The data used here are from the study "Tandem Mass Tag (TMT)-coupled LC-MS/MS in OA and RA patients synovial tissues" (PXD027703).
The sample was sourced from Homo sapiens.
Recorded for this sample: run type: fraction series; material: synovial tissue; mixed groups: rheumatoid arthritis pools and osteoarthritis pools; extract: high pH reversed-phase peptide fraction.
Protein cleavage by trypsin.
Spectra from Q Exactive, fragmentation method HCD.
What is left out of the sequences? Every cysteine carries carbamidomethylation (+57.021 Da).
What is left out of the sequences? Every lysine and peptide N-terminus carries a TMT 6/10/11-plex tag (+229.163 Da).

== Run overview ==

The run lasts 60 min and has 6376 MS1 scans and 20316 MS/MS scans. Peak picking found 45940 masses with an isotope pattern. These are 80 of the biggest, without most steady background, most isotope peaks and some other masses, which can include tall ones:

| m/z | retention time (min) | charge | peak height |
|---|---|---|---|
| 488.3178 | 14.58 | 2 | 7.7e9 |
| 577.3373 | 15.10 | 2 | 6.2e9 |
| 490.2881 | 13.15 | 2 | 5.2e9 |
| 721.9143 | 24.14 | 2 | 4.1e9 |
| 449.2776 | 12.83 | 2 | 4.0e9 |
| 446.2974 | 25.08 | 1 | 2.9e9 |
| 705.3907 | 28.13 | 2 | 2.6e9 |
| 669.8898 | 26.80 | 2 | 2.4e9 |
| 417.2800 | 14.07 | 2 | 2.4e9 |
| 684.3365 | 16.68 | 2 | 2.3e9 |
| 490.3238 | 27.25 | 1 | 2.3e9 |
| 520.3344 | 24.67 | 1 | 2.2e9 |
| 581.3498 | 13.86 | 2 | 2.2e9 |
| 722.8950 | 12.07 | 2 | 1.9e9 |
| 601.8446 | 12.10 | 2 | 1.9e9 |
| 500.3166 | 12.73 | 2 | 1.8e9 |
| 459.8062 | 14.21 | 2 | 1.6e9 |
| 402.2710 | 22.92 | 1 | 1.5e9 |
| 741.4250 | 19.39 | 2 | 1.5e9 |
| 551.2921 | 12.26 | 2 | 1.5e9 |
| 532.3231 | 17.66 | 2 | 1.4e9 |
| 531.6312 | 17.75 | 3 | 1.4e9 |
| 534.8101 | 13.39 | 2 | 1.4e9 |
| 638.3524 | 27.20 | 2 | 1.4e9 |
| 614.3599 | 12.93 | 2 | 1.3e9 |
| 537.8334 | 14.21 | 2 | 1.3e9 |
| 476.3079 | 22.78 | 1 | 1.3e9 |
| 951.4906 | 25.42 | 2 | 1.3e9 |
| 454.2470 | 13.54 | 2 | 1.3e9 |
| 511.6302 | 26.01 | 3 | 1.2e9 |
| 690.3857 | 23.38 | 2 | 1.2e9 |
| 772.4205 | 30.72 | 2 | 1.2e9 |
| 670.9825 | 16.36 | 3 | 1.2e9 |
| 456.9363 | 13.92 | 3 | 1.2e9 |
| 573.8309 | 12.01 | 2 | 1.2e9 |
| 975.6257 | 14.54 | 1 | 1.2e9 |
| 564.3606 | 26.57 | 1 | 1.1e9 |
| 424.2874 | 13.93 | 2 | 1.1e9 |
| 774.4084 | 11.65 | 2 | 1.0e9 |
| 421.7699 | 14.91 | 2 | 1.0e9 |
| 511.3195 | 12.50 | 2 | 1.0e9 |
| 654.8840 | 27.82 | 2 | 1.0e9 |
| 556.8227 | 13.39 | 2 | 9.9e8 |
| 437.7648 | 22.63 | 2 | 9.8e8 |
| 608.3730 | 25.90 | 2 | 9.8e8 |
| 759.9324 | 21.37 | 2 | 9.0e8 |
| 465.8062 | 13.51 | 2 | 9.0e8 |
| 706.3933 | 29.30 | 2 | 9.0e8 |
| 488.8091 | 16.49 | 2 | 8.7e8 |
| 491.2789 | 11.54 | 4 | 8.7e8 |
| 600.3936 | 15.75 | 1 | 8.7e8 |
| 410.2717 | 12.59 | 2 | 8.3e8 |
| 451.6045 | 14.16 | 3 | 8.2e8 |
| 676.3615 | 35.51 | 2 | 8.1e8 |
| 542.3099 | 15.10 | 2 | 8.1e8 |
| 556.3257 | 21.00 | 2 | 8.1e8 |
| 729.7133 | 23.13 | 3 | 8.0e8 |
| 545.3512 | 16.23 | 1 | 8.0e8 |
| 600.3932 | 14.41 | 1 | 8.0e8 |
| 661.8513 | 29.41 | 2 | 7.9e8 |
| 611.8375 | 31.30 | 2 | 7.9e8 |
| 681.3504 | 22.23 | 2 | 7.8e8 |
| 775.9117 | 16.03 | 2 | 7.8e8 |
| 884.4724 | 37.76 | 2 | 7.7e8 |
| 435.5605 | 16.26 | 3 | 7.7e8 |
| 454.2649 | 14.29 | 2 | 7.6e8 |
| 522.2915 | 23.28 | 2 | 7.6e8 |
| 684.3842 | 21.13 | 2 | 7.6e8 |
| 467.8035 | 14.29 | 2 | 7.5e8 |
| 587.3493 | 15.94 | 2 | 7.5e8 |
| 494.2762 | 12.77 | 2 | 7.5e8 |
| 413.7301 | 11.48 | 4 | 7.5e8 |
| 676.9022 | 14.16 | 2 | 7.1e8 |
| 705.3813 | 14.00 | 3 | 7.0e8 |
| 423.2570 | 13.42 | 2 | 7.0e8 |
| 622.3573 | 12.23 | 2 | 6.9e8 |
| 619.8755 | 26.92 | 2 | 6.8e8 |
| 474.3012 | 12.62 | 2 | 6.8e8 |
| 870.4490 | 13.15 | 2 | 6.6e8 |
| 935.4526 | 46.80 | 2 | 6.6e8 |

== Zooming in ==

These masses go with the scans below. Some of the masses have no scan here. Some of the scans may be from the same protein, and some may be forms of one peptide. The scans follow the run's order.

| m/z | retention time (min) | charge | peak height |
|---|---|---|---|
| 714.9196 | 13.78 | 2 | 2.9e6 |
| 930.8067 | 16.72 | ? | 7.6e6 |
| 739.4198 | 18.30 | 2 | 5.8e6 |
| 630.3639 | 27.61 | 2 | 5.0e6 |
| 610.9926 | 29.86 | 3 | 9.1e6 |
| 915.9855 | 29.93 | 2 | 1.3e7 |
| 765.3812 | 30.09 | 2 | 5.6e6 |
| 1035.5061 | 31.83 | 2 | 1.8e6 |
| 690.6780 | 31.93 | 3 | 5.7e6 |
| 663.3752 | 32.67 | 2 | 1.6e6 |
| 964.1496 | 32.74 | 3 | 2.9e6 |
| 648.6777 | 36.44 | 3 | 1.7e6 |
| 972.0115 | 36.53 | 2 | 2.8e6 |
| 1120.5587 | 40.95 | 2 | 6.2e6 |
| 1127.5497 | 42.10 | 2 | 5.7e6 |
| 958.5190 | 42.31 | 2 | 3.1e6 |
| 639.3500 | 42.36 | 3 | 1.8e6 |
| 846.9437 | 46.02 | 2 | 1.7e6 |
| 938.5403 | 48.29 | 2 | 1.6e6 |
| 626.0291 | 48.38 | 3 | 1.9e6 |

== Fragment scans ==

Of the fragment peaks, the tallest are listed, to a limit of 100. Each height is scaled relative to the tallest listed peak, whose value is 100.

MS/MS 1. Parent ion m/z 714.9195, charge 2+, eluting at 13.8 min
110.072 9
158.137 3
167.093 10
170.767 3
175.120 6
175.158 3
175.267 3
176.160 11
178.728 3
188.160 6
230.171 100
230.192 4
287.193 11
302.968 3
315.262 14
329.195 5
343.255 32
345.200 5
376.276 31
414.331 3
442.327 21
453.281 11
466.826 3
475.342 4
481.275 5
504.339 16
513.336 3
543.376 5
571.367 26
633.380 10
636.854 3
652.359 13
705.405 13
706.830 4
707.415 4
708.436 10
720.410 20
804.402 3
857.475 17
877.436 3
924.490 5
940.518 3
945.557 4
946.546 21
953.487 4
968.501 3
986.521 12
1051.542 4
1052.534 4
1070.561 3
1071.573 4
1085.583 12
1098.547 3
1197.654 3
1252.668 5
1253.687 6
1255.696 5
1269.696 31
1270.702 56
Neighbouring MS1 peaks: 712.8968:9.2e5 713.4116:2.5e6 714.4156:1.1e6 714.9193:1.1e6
Potential peptides:
1. LVEHSEQK selected as M+1 (99%)
From: Dysferlin (DYSF, O75923)
Marked peaks: 110.07: imm(H); 230.17: whole tag; 315.26: a1; 343.26: b1; 376.28: y1; 414.33: a2; 442.33: b2; 504.34: y2; 543.38: a3; 571.37: b3; 633.38: y3; 705.41: p-H2O++; 708.44: b4; 720.41: y4; 857.48: y5; 924.49: b6; 968.50: y6-H2O; 986.52: y6; 1085.58: y7

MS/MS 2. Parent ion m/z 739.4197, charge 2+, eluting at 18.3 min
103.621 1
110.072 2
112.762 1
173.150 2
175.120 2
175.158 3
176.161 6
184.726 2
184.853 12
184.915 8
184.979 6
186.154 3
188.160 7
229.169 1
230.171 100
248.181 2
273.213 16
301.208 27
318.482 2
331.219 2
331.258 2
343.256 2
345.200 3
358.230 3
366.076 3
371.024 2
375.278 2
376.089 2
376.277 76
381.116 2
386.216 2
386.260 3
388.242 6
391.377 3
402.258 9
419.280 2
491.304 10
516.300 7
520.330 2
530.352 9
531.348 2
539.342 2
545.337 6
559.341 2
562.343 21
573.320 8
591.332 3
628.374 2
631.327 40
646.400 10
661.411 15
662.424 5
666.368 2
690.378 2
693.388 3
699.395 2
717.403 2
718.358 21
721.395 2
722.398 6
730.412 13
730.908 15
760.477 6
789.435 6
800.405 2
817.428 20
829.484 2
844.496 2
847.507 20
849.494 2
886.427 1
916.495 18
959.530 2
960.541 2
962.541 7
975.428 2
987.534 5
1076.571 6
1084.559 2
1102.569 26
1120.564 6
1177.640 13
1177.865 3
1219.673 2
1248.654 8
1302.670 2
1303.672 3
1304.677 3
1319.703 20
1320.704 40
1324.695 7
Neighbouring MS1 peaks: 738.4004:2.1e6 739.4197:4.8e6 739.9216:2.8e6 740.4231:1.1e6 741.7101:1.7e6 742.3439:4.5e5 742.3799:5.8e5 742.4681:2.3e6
Potential peptides:
1. ATNDSVVADK (99%)
From: Proteasome subunit beta type-10 (PSMB10, P40306)
Marked peaks: 230.17: whole tag; 273.21: a1; 301.21: b1; 376.28: y1; 402.26: b2; 491.30: y2; 516.30: b3; 562.34: y3; 631.33: b4; 661.41: y4; 718.36: b5; 730.41: p-H2O++; 730.91: p-NH3++; 760.48: y5; 789.44: a6; 800.41: b6-NH3; 817.43: b6; 847.51: y6; 916.50: b7; 962.54: y7; 987.53: b8; 1076.57: y8; 1084.56: b9-H2O; 1102.57: b9; 1177.64: y9

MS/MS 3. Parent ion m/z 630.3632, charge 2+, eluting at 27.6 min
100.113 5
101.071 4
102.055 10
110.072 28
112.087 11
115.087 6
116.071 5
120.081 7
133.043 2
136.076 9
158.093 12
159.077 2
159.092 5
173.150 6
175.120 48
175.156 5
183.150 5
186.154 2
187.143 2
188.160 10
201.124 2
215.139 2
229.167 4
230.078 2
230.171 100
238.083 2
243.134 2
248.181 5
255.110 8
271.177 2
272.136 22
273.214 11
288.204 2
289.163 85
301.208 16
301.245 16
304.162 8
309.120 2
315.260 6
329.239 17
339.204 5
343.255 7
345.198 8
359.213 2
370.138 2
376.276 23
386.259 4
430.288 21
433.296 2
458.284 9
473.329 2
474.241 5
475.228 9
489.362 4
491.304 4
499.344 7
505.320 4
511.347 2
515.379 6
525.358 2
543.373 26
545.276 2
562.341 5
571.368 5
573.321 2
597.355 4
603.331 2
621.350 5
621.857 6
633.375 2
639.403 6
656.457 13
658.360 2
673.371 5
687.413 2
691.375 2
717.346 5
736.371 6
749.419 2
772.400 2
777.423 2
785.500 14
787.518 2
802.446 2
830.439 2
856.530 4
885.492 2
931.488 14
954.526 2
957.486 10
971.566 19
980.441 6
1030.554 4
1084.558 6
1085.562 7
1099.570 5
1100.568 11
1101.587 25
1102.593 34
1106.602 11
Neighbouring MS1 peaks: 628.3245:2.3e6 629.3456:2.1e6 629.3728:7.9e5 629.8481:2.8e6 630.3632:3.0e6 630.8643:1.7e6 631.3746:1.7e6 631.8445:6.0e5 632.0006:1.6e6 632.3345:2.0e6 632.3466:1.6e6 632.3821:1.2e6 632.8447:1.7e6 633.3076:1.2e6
Potential peptides:
1. VTILEADNR (99%)
From: L-amino-acid oxidase (IL4I1, Q96RQ9)
Marked peaks: 102.06: imm(E); 112.09: imm(R-NH3); 158.09: y1-NH3; 175.12: y1; 230.17: whole tag; 272.14: y2-NH3; 289.16: y2; 301.25: a1; 329.24: b1; 430.29: b2; 475.23: y4; 515.38: a3; 525.36: b3-H2O; 543.37: b3; 621.86: p-NH3++; 656.46: b4; 785.50: b5; 830.44: y7; 856.53: b6; 931.49: y8; 971.57: b7

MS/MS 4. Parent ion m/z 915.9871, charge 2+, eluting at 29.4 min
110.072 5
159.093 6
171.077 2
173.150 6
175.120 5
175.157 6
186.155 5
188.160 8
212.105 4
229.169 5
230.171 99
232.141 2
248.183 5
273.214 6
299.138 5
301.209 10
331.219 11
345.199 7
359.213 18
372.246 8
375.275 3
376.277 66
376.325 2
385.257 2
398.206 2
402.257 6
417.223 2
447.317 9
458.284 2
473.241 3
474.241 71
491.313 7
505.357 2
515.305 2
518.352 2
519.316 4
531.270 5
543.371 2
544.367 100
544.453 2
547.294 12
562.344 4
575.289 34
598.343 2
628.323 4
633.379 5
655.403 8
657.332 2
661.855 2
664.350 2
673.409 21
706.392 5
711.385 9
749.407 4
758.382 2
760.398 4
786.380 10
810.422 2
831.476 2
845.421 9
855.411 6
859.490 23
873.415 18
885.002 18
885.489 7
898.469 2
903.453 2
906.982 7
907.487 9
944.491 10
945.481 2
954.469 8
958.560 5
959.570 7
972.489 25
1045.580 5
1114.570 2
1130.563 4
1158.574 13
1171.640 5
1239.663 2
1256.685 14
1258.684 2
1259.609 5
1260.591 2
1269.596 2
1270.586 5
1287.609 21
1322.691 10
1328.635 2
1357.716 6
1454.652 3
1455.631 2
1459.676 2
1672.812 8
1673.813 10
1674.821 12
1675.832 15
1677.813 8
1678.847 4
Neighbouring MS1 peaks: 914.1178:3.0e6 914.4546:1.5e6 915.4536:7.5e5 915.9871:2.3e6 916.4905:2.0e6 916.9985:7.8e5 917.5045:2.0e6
Potential peptides:
1. EDTPNSVWEPAK (99%)
From: Complement C1s subcomponent (C1S, P09871)
Marked peaks: 159.09: imm(W); 212.11: int(PN); 230.17: whole tag; 299.14: int(PNS); 331.22: a1; 359.21: b1; 376.28: y1; 398.21: int(PNSV); 447.32: y2; 474.24: b2; 544.37: y3; 547.29: a3; 575.29: b3; 655.40: y4-H2O; 673.41: y4; 786.38: b5; 845.42: a6; 855.41: b6-H2O; 859.49: y5; 873.42: b6; 906.98: p-H2O++; 907.49: p-H2O++ isotope; 944.49: a7; 954.47: b7-H2O; 958.56: y6; 972.49: b7; 1158.57: b8; 1239.66: y9-NH3; 1256.69: y9; 1259.61: a9; 1269.60: b9-H2O; 1270.59: b9-NH3; 1287.61: b9

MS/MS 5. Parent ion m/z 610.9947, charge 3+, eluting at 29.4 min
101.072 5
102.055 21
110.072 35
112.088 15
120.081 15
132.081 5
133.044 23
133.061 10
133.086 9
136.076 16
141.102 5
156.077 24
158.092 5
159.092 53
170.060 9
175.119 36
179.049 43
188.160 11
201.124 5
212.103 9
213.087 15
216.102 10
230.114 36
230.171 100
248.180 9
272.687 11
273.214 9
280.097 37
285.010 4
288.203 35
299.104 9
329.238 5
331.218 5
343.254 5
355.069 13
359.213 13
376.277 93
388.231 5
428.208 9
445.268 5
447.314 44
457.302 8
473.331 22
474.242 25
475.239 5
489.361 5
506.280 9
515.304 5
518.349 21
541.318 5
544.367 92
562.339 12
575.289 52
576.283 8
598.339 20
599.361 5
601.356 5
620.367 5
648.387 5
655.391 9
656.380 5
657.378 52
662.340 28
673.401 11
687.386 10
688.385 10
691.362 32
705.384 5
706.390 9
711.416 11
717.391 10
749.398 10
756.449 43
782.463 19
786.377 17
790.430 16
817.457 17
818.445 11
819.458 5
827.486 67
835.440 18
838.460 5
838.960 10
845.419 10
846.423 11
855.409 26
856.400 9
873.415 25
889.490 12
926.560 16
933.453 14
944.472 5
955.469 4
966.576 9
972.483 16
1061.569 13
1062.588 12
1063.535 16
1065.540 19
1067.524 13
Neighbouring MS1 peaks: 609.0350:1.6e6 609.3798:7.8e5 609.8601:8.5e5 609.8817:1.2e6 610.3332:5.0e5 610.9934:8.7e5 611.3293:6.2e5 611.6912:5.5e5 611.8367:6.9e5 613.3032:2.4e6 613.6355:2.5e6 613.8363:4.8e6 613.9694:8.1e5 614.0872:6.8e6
Same neutral mass as scan 4, in a different charge state and at about the same time. Shared peaks include scan 4's b3, b5, b6, b7, y1, y2, y3 and y4.
Potential peptides:
1. EDTPNSVWEPAK (99%)
From: Complement C1s subcomponent (C1S, P09871)
Marked peaks: 102.06: imm(E); 159.09: imm(W); 230.17: whole tag; 272.69: y3++; 331.22: a1; 359.21: b1; 376.28: y1; 447.31: y2; 474.24: b2; 544.37: y3; 575.29: b3; 655.39: y4-H2O; 656.38: y4-NH3; 673.40: y4; 786.38: b5; 845.42: a6; 846.42: a6 isotope; 855.41: b6-H2O; 873.42: b6; 955.47: b7-NH3; 972.48: b7

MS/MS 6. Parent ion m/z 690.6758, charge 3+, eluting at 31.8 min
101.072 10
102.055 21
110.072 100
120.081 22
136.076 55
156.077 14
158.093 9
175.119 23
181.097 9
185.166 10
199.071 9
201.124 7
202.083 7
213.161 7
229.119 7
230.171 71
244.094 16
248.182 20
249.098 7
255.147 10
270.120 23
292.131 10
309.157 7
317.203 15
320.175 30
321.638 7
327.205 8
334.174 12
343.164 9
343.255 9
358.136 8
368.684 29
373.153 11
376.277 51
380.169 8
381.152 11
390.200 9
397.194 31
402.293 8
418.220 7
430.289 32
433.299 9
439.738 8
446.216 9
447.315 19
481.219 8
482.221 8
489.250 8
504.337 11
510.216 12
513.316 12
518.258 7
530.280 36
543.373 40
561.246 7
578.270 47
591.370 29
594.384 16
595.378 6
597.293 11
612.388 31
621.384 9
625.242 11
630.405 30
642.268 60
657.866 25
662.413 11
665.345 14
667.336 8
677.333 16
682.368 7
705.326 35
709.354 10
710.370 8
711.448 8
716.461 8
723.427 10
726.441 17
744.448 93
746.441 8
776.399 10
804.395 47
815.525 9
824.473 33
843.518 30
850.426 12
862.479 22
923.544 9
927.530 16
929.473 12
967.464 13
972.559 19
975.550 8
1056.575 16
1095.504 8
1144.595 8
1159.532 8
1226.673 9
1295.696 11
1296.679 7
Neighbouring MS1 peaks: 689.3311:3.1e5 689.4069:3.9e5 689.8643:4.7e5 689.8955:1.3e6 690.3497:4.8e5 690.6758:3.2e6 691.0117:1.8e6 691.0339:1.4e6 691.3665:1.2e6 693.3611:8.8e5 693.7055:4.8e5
Potential peptides:
1. SLLSNVEGDNAVPM[Oxidation]QHN (90%)
2. SLLSNVEGDNAVP[Oxidation]MQHN (10%)
Same sequence; the site is what is uncertain.
From: Carbonic anhydrase 1 (CA1, P00915)
Marked peaks under the best match: 101.07: imm(Q); 102.06: imm(E); 110.07: imm(H); 230.17: whole tag; 270.12: y2; 317.20: b1; 321.64: y5++; 343.16: int(NVE); 358.14: int(GDNA); 373.15: int(PM[Oxidation]Q); 380.17: y3-H2O; 381.15: y3-NH3; 402.29: a2; 430.29: b2; 481.22: y4-CH4SO; 510.22: int(PM[Oxidation]QH); 543.37: b3; 578.27: y5-CH4SO; 612.39: b4-H2O; 625.24: y5-NH3; 630.41: b4; 642.27: y5; 726.44: b5-H2O; 744.45: b5; 815.53: a6; 843.52: b6; 972.56: b7

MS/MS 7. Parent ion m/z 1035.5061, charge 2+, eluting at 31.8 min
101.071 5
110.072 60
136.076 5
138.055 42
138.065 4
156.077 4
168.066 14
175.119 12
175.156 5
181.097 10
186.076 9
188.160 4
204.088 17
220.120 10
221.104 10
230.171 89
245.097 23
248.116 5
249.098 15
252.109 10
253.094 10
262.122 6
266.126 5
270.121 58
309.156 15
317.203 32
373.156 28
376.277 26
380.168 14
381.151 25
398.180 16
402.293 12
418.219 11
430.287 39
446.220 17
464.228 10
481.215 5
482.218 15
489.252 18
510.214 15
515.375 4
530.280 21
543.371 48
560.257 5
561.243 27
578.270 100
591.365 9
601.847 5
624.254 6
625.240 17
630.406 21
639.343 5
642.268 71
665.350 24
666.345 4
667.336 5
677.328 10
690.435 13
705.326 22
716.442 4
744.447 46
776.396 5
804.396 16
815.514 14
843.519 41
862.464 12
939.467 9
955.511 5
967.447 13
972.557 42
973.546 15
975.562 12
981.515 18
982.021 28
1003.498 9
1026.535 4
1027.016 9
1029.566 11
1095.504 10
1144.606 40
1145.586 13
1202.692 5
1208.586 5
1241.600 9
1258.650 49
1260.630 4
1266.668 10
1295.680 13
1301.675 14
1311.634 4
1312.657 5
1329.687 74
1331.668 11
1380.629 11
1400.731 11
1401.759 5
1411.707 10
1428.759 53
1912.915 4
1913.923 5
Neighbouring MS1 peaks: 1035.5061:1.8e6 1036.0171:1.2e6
The same neutral mass as scan 6, in a different charge state and at about the same time. The peaks in common include scan 6's b2, b3, b4, b5, b6, b7, y2 and y5.
Potential peptides:
1. SLLSNVEGDNAVPM[Oxidation]QHN (60%)
2. SLLSNVEGDNAVP[Oxidation]MQHN (40%)
Same sequence; the site is what is uncertain.
From: Carbonic anhydrase 1 (CA1, P00915)
Marked peaks under the best match: 101.07: imm(Q); 110.07: imm(H); 230.17: whole tag; 245.10: int(PM[Oxidation]); 252.11: y2-H2O; 253.09: y2-NH3; 266.13: int(QH); 270.12: y2; 317.20: b1; 373.16: int(PM[Oxidation]Q); 380.17: y3-H2O; 381.15: y3-NH3; 398.18: y3; 402.29: a2; 430.29: b2; 481.22: y4-CH4SO; 510.21: int(PM[Oxidation]QH); 515.38: a3; 543.37: b3; 578.27: y5-CH4SO; 625.24: y5-NH3; 630.41: b4; 642.27: y5; 744.45: b5; 843.52: b6; 972.56: b7; 1144.61: b9; 1258.65: b10; 1312.66: b11-NH3; 1329.69: b11; 1428.76: b12

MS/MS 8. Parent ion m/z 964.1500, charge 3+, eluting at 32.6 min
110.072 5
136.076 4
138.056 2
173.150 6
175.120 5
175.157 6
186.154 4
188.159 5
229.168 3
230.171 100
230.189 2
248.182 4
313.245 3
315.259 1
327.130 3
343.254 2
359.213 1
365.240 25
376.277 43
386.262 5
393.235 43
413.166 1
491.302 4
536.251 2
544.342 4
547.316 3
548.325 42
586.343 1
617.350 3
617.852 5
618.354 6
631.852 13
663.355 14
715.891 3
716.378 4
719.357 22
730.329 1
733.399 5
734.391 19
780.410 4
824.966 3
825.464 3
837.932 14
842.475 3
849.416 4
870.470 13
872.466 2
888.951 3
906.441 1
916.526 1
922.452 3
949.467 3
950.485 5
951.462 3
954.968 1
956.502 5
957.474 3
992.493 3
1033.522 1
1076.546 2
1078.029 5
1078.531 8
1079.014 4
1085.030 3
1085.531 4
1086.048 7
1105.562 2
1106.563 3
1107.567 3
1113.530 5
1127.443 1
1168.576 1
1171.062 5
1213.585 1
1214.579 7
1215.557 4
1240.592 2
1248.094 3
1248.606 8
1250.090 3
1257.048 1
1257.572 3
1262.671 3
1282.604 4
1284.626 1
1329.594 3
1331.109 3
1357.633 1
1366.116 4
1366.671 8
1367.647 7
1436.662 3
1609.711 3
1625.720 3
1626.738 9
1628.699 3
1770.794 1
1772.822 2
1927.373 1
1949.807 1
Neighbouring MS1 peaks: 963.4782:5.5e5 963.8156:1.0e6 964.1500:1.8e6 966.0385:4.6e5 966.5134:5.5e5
Potential peptides: not identified

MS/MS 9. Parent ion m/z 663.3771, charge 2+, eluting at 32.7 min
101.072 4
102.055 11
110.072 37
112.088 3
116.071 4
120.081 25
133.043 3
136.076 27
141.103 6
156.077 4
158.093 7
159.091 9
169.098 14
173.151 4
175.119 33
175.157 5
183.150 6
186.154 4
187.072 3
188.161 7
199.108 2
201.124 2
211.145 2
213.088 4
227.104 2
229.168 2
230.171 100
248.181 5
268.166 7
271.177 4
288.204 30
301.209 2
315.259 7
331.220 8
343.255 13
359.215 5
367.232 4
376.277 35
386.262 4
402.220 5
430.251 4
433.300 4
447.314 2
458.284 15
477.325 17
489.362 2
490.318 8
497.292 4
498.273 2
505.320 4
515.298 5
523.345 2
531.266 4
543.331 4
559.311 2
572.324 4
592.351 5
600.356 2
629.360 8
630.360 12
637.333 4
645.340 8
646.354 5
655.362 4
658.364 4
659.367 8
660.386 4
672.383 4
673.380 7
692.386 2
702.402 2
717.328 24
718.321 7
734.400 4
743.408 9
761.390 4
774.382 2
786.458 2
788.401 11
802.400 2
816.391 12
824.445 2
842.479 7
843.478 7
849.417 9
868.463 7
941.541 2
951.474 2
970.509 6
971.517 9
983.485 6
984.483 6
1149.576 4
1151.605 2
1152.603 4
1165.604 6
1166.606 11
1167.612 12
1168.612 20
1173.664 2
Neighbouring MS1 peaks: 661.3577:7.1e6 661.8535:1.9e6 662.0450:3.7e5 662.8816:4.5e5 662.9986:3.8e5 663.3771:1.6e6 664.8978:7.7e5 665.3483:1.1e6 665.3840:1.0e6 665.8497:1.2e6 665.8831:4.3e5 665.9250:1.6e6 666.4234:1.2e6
Potential peptides:
1. LDFEDTK (90%)
From: Protocadherin gamma-C3 (PCDHGC3, Q9UN70)
Marked peaks: 102.06: imm(E); 120.08: imm(F); 230.17: whole tag; 315.26: a1; 343.26: b1; 376.28: y1; 458.28: b2; 477.33: y2; 592.35: y3; 734.40: b4; 849.42: b5; 868.46: y5; 983.49: y6; 984.48: y6 isotope

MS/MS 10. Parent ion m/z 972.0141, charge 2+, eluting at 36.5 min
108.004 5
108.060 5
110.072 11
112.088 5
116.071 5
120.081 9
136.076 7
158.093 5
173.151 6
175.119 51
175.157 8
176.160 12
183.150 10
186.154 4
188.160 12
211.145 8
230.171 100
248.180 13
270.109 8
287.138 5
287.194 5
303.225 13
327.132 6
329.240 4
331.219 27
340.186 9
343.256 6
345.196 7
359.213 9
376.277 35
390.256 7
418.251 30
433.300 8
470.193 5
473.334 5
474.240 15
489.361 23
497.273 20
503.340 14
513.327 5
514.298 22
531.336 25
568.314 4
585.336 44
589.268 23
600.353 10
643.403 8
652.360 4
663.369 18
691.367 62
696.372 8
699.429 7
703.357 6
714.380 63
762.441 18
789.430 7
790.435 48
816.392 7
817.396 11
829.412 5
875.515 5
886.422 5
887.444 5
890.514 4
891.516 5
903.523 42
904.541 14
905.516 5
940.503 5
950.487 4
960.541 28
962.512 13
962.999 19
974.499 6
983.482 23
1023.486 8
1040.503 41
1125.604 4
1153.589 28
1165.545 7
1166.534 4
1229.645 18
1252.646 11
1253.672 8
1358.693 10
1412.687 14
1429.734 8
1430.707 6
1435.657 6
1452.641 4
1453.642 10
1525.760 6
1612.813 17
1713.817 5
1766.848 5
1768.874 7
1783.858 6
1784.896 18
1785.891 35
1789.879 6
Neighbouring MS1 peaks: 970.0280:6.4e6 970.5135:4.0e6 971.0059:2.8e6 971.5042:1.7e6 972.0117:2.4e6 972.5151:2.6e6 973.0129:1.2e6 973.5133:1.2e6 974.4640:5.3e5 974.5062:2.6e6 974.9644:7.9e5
Potential peptides:
1. TSLCVLGPGDEAPLER (99%)
From: Dysferlin (DYSF, O75923)
Marked peaks: 112.09: imm(R-NH3); 158.09: y1-NH3; 175.12: y1; 183.15: int(PL-CO); 211.15: int(PL); 230.17: whole tag; 270.11: int(PGD); 287.14: y2-NH3; 303.23: a1; 327.13: int(GPGD); 331.22: b1; 340.19: int(PLE); 390.26: a2; 418.25: b2; 470.19: int(PGDEA); 497.27: y4-NH3; 503.34: a3; 513.33: b3-H2O; 514.30: y4; 531.34: b3; 568.31: y5-NH3; 585.34: y5; 663.37: a4; 691.37: b4; 696.37: y6-H2O; 714.38: y6; 762.44: a5; 790.44: b5; 829.41: y7; 886.42: y8; 903.52: b6; 960.54: b7; 963.00: p-H2O++; 983.48: y9; 1023.49: y10-NH3; 1040.50: y10; 1153.59: y11; 1229.65: b10; 1252.65: y12; 1358.69: b11; 1412.69: y13; 1429.73: b12; 1525.76: y14; 1612.81: y15

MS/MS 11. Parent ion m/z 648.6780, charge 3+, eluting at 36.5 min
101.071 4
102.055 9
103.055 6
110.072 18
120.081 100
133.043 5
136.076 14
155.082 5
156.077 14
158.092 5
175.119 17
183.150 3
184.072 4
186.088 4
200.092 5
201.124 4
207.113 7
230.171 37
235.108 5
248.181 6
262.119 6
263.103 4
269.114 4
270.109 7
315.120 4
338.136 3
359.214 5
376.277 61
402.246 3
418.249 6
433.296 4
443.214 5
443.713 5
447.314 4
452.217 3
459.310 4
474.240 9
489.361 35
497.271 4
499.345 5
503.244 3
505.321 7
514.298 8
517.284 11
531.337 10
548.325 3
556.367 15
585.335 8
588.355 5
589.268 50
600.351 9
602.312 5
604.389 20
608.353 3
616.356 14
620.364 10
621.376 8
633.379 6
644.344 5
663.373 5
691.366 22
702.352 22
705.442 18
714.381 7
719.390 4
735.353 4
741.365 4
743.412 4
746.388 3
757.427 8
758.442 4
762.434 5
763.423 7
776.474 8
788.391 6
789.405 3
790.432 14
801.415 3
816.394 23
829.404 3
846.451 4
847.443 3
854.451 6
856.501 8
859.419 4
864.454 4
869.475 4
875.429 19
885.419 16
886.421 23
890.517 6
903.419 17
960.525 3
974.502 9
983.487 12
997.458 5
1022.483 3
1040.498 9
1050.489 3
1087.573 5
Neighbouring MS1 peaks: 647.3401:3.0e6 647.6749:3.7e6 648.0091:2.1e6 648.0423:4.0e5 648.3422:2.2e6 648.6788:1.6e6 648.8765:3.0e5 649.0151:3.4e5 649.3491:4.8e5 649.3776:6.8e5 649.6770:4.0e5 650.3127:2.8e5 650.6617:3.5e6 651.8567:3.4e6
Potential peptides:
1. TSLCVLGPGDEAPLER selected as M+1 (99%)
From: Dysferlin (DYSF, O75923)
Marked peaks: 102.06: imm(E); 133.04: imm(C(cam)); 158.09: y1-NH3; 175.12: y1; 230.17: whole tag; 418.25: b2; 443.71: y8++; 497.27: y4-NH3; 514.30: y4; 531.34: b3; 585.34: y5; 663.37: a4; 691.37: b4; 714.38: y6; 762.43: a5; 790.43: b5; 829.40: y7; 886.42: y8; 960.53: b7; 983.49: y9; 1022.48: y10-H2O; 1040.50: y10

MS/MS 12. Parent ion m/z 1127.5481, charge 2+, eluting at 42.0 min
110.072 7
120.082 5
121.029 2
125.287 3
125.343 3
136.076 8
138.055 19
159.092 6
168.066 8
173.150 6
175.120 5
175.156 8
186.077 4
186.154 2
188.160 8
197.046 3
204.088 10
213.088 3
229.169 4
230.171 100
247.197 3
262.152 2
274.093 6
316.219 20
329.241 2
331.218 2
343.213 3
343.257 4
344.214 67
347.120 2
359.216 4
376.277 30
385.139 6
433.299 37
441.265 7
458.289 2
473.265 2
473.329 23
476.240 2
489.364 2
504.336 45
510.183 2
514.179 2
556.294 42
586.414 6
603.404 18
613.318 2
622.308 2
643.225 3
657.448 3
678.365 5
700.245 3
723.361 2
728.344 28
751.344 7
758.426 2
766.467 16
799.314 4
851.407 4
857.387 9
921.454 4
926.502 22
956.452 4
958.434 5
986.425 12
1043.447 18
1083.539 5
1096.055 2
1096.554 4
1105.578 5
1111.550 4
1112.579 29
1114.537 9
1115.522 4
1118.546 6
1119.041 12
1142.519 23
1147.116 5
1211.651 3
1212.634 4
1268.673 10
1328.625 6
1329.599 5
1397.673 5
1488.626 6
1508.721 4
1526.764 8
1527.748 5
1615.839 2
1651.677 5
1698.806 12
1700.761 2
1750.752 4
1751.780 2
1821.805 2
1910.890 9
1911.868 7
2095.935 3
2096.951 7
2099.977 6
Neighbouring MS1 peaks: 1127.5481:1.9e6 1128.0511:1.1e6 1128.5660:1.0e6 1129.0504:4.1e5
Potential peptides: none found

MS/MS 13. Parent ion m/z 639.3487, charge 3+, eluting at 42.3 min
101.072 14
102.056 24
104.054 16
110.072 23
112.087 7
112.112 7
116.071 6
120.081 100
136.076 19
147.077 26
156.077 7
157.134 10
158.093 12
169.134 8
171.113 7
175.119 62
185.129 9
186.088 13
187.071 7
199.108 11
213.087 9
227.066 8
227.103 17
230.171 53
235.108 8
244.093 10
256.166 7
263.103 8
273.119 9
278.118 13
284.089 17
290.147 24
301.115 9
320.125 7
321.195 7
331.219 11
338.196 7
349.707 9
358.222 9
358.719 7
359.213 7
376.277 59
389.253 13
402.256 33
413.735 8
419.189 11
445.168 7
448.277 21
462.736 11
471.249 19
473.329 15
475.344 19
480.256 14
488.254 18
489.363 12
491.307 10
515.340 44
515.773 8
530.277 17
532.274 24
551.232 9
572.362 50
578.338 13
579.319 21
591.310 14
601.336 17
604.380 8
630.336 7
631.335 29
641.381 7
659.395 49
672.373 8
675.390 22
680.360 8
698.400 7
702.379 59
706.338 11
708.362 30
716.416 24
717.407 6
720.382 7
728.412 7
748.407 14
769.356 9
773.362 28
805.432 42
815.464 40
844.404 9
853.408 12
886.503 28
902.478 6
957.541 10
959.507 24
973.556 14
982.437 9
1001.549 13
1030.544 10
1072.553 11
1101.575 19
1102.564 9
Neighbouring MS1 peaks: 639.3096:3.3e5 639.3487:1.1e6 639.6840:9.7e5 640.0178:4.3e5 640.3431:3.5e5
Potential peptides:
1. TALGSGQDAALAVLEDR (99%)
From: Proteasome subunit beta type-10 (PSMB10, P40306)
Marked peaks: 101.07: imm(Q); 102.06: imm(E); 112.09: imm(R-NH3); 158.09: y1-NH3; 175.12: y1; 230.17: whole tag; 256.17: int(AAL); 273.12: y2-NH3; 290.15: y2; 301.12: int(GQD); 331.22: b1; 402.26: b2; 419.19: y3; 515.34: b3; 532.27: y4; 572.36: b4; 641.38: b5-H2O; 659.40: b5; 698.40: b6-H2O; 702.38: y6; 716.42: b6; 815.46: y7; 886.50: y8; 957.54: y9; 959.51: b8; 1030.54: b9; 1101.58: b10

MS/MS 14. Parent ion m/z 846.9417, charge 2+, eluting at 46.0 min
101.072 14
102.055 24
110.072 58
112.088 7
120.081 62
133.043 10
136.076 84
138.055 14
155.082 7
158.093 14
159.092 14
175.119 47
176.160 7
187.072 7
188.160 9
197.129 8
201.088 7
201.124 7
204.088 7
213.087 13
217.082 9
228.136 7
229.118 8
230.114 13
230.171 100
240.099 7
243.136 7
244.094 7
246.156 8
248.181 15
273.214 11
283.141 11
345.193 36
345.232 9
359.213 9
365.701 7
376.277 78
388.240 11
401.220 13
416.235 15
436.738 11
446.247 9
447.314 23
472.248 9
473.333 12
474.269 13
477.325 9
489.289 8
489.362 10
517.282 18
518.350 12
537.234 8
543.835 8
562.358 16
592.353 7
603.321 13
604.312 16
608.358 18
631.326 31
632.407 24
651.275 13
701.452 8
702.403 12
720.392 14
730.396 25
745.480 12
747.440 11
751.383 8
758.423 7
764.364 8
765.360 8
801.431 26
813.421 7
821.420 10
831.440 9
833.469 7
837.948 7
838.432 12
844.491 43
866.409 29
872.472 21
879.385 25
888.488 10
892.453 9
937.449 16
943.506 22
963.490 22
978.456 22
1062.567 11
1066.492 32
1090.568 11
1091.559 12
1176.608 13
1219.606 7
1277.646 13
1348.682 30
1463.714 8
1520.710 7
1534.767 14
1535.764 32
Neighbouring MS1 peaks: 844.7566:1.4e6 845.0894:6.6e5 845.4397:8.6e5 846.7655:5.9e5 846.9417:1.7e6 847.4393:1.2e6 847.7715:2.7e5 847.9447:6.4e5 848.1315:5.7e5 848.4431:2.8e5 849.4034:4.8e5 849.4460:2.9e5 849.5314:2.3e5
Potential peptides:
1. DATNVAAAFEEAVR (99%)
From: Ras-related protein Rab-9A (RAB9A, P51151)
Marked peaks: 102.06: imm(E); 112.09: imm(R-NH3); 120.08: imm(F); 158.09: y1-NH3; 175.12: y1; 230.17: whole tag; 345.19: b1; 388.24: a2; 416.24: b2; 474.27: y4; 489.29: a3; 517.28: b3; 603.32: y5; 631.33: b4; 702.40: a5; 730.40: b5; 801.43: b6; 821.42: y7; 837.95: p-H2O++; 838.43: p-NH3++; 872.47: b7; 892.45: y8; 943.51: b8; 963.49: y9; 1062.57: y10; 1090.57: b9; 1176.61: y11; 1219.61: b10; 1277.65: y12; 1348.68: b11

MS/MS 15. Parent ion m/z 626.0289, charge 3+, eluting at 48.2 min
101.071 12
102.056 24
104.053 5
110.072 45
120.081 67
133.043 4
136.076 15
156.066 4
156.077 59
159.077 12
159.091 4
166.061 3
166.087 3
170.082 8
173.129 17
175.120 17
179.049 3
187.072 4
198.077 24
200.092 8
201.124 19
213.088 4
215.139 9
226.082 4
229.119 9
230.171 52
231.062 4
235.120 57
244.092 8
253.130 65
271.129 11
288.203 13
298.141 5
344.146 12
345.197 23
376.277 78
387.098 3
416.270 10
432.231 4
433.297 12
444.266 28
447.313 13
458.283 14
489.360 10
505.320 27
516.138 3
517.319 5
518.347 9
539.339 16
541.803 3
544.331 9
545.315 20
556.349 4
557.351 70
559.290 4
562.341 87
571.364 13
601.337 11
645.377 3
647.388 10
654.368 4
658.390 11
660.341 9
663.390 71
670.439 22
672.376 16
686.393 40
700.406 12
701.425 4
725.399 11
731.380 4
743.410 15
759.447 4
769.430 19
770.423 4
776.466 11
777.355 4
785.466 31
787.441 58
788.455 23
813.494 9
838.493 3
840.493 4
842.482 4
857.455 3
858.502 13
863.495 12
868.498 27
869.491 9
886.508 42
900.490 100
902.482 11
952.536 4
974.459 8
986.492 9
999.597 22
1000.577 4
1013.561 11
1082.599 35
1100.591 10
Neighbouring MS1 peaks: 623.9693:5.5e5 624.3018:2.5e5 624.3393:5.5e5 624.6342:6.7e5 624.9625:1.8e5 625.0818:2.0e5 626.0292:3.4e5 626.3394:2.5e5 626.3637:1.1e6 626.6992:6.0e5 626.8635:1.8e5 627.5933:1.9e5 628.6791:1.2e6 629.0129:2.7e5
Potential peptides:
1. DVILDDLSLTGEK (99%)
From: Dysferlin (DYSF, O75923)
Marked peaks: 102.06: imm(E); 230.17: whole tag; 344.15: int(LDD); 345.20: b1; 376.28: y1; 416.27: a2; 444.27: b2; 505.32: y2; 539.34: b3-H2O; 544.33: y3-H2O; 545.32: y3-NH3; 557.35: b3; 562.34: y3; 645.38: y4-H2O; 663.39: y4; 670.44: b4; 759.45: y5-NH3; 776.47: y5; 785.47: b5; 900.49: b6; 1082.60: b8-H2O

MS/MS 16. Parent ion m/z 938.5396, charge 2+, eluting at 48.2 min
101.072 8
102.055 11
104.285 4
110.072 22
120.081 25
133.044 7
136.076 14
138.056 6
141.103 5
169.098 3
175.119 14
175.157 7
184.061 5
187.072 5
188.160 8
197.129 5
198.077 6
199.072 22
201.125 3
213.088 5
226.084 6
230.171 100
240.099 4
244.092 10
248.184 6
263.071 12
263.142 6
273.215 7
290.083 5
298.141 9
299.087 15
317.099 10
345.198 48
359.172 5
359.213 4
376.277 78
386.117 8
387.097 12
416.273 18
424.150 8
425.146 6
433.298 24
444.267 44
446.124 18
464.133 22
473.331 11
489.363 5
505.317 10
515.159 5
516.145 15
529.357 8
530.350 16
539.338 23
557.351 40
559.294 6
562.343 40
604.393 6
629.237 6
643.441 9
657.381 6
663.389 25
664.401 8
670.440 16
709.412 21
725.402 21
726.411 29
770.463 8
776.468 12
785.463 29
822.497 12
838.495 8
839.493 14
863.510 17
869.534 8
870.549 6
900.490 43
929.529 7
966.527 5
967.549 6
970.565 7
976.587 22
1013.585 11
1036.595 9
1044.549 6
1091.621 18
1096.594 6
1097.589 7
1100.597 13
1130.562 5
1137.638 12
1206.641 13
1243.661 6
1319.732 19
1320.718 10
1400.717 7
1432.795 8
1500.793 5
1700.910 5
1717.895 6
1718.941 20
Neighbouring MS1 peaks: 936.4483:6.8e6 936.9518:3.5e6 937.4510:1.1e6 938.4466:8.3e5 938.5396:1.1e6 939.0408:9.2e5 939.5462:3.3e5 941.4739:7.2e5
Same neutral mass as scan 15, at another charge and at about the same time. The peaks in common include that scan's b4, b5, b6, y1, y2, y3, y4 and y5.
Potential peptides:
1. DVILDDLSLTGEK (99%)
From: Dysferlin (DYSF, O75923)
Marked peaks: 102.06: imm(E); 187.07: int(GE); 201.13: int(LS); 230.17: whole tag; 345.20: b1; 376.28: y1; 416.27: a2; 444.27: b2; 505.32: y2; 529.36: a3; 539.34: b3-H2O; 557.35: b3; 562.34: y3; 663.39: y4; 670.44: b4; 776.47: y5; 785.46: b5; 863.51: y6; 900.49: b6; 929.53: p-H2O++; 976.59: y7; 1013.59: b7; 1091.62: y8; 1100.60: b8; 1206.64: y9; 1319.73: y10; 1432.80: y11; 1500.79: b12

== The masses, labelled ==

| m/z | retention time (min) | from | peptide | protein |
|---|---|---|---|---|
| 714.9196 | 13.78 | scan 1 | LVEHSEQK selected as M+1 | DYSF |
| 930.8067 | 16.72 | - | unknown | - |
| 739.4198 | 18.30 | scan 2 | ATNDSVVADK | PSMB10 |
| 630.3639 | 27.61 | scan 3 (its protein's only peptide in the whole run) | VTILEADNR | IL4I1 (rests on one peptide) |
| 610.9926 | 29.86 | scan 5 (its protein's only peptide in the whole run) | EDTPNSVWEPAK | C1S (rests on one peptide) |
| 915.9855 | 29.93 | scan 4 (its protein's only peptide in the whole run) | EDTPNSVWEPAK | C1S (rests on one peptide) |
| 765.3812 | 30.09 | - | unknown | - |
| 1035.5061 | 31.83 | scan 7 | SLLSNVEGDNAVPM[Oxidation]QHN (site uncertain) | CA1 |
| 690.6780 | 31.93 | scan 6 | SLLSNVEGDNAVPM[Oxidation]QHN (site uncertain) | CA1 |
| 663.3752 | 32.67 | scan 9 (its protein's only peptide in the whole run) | LDFEDTK | PCDHGC3 (rests on one peptide) |
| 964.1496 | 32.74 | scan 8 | unknown | - |
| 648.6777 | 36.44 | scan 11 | TSLCVLGPGDEAPLER selected as M+1 | DYSF |
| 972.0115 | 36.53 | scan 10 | TSLCVLGPGDEAPLER | DYSF |
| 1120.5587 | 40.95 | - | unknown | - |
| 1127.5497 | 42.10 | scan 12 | unknown | - |
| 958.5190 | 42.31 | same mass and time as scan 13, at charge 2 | TALGSGQDAALAVLEDR | PSMB10 |
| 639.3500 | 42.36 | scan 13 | TALGSGQDAALAVLEDR | PSMB10 |
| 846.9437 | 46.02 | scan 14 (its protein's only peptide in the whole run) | DATNVAAAFEEAVR | RAB9A (rests on one peptide) |
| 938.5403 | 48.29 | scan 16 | DVILDDLSLTGEK | DYSF |
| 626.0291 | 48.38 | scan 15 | DVILDDLSLTGEK | DYSF |

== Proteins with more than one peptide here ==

- Scans 1, 10, 11, 15 and 16: 3 peptides of Dysferlin (DYSF, O75923). These scans cover residues 339-354, 564-571 and 1822-1834 of its 2080 residues.
- Scans 2 and 13: 2 peptides of Proteasome subunit beta type-10 (PSMB10, P40306). These scans cover residues 59-68 and 164-180 of its 273 residues.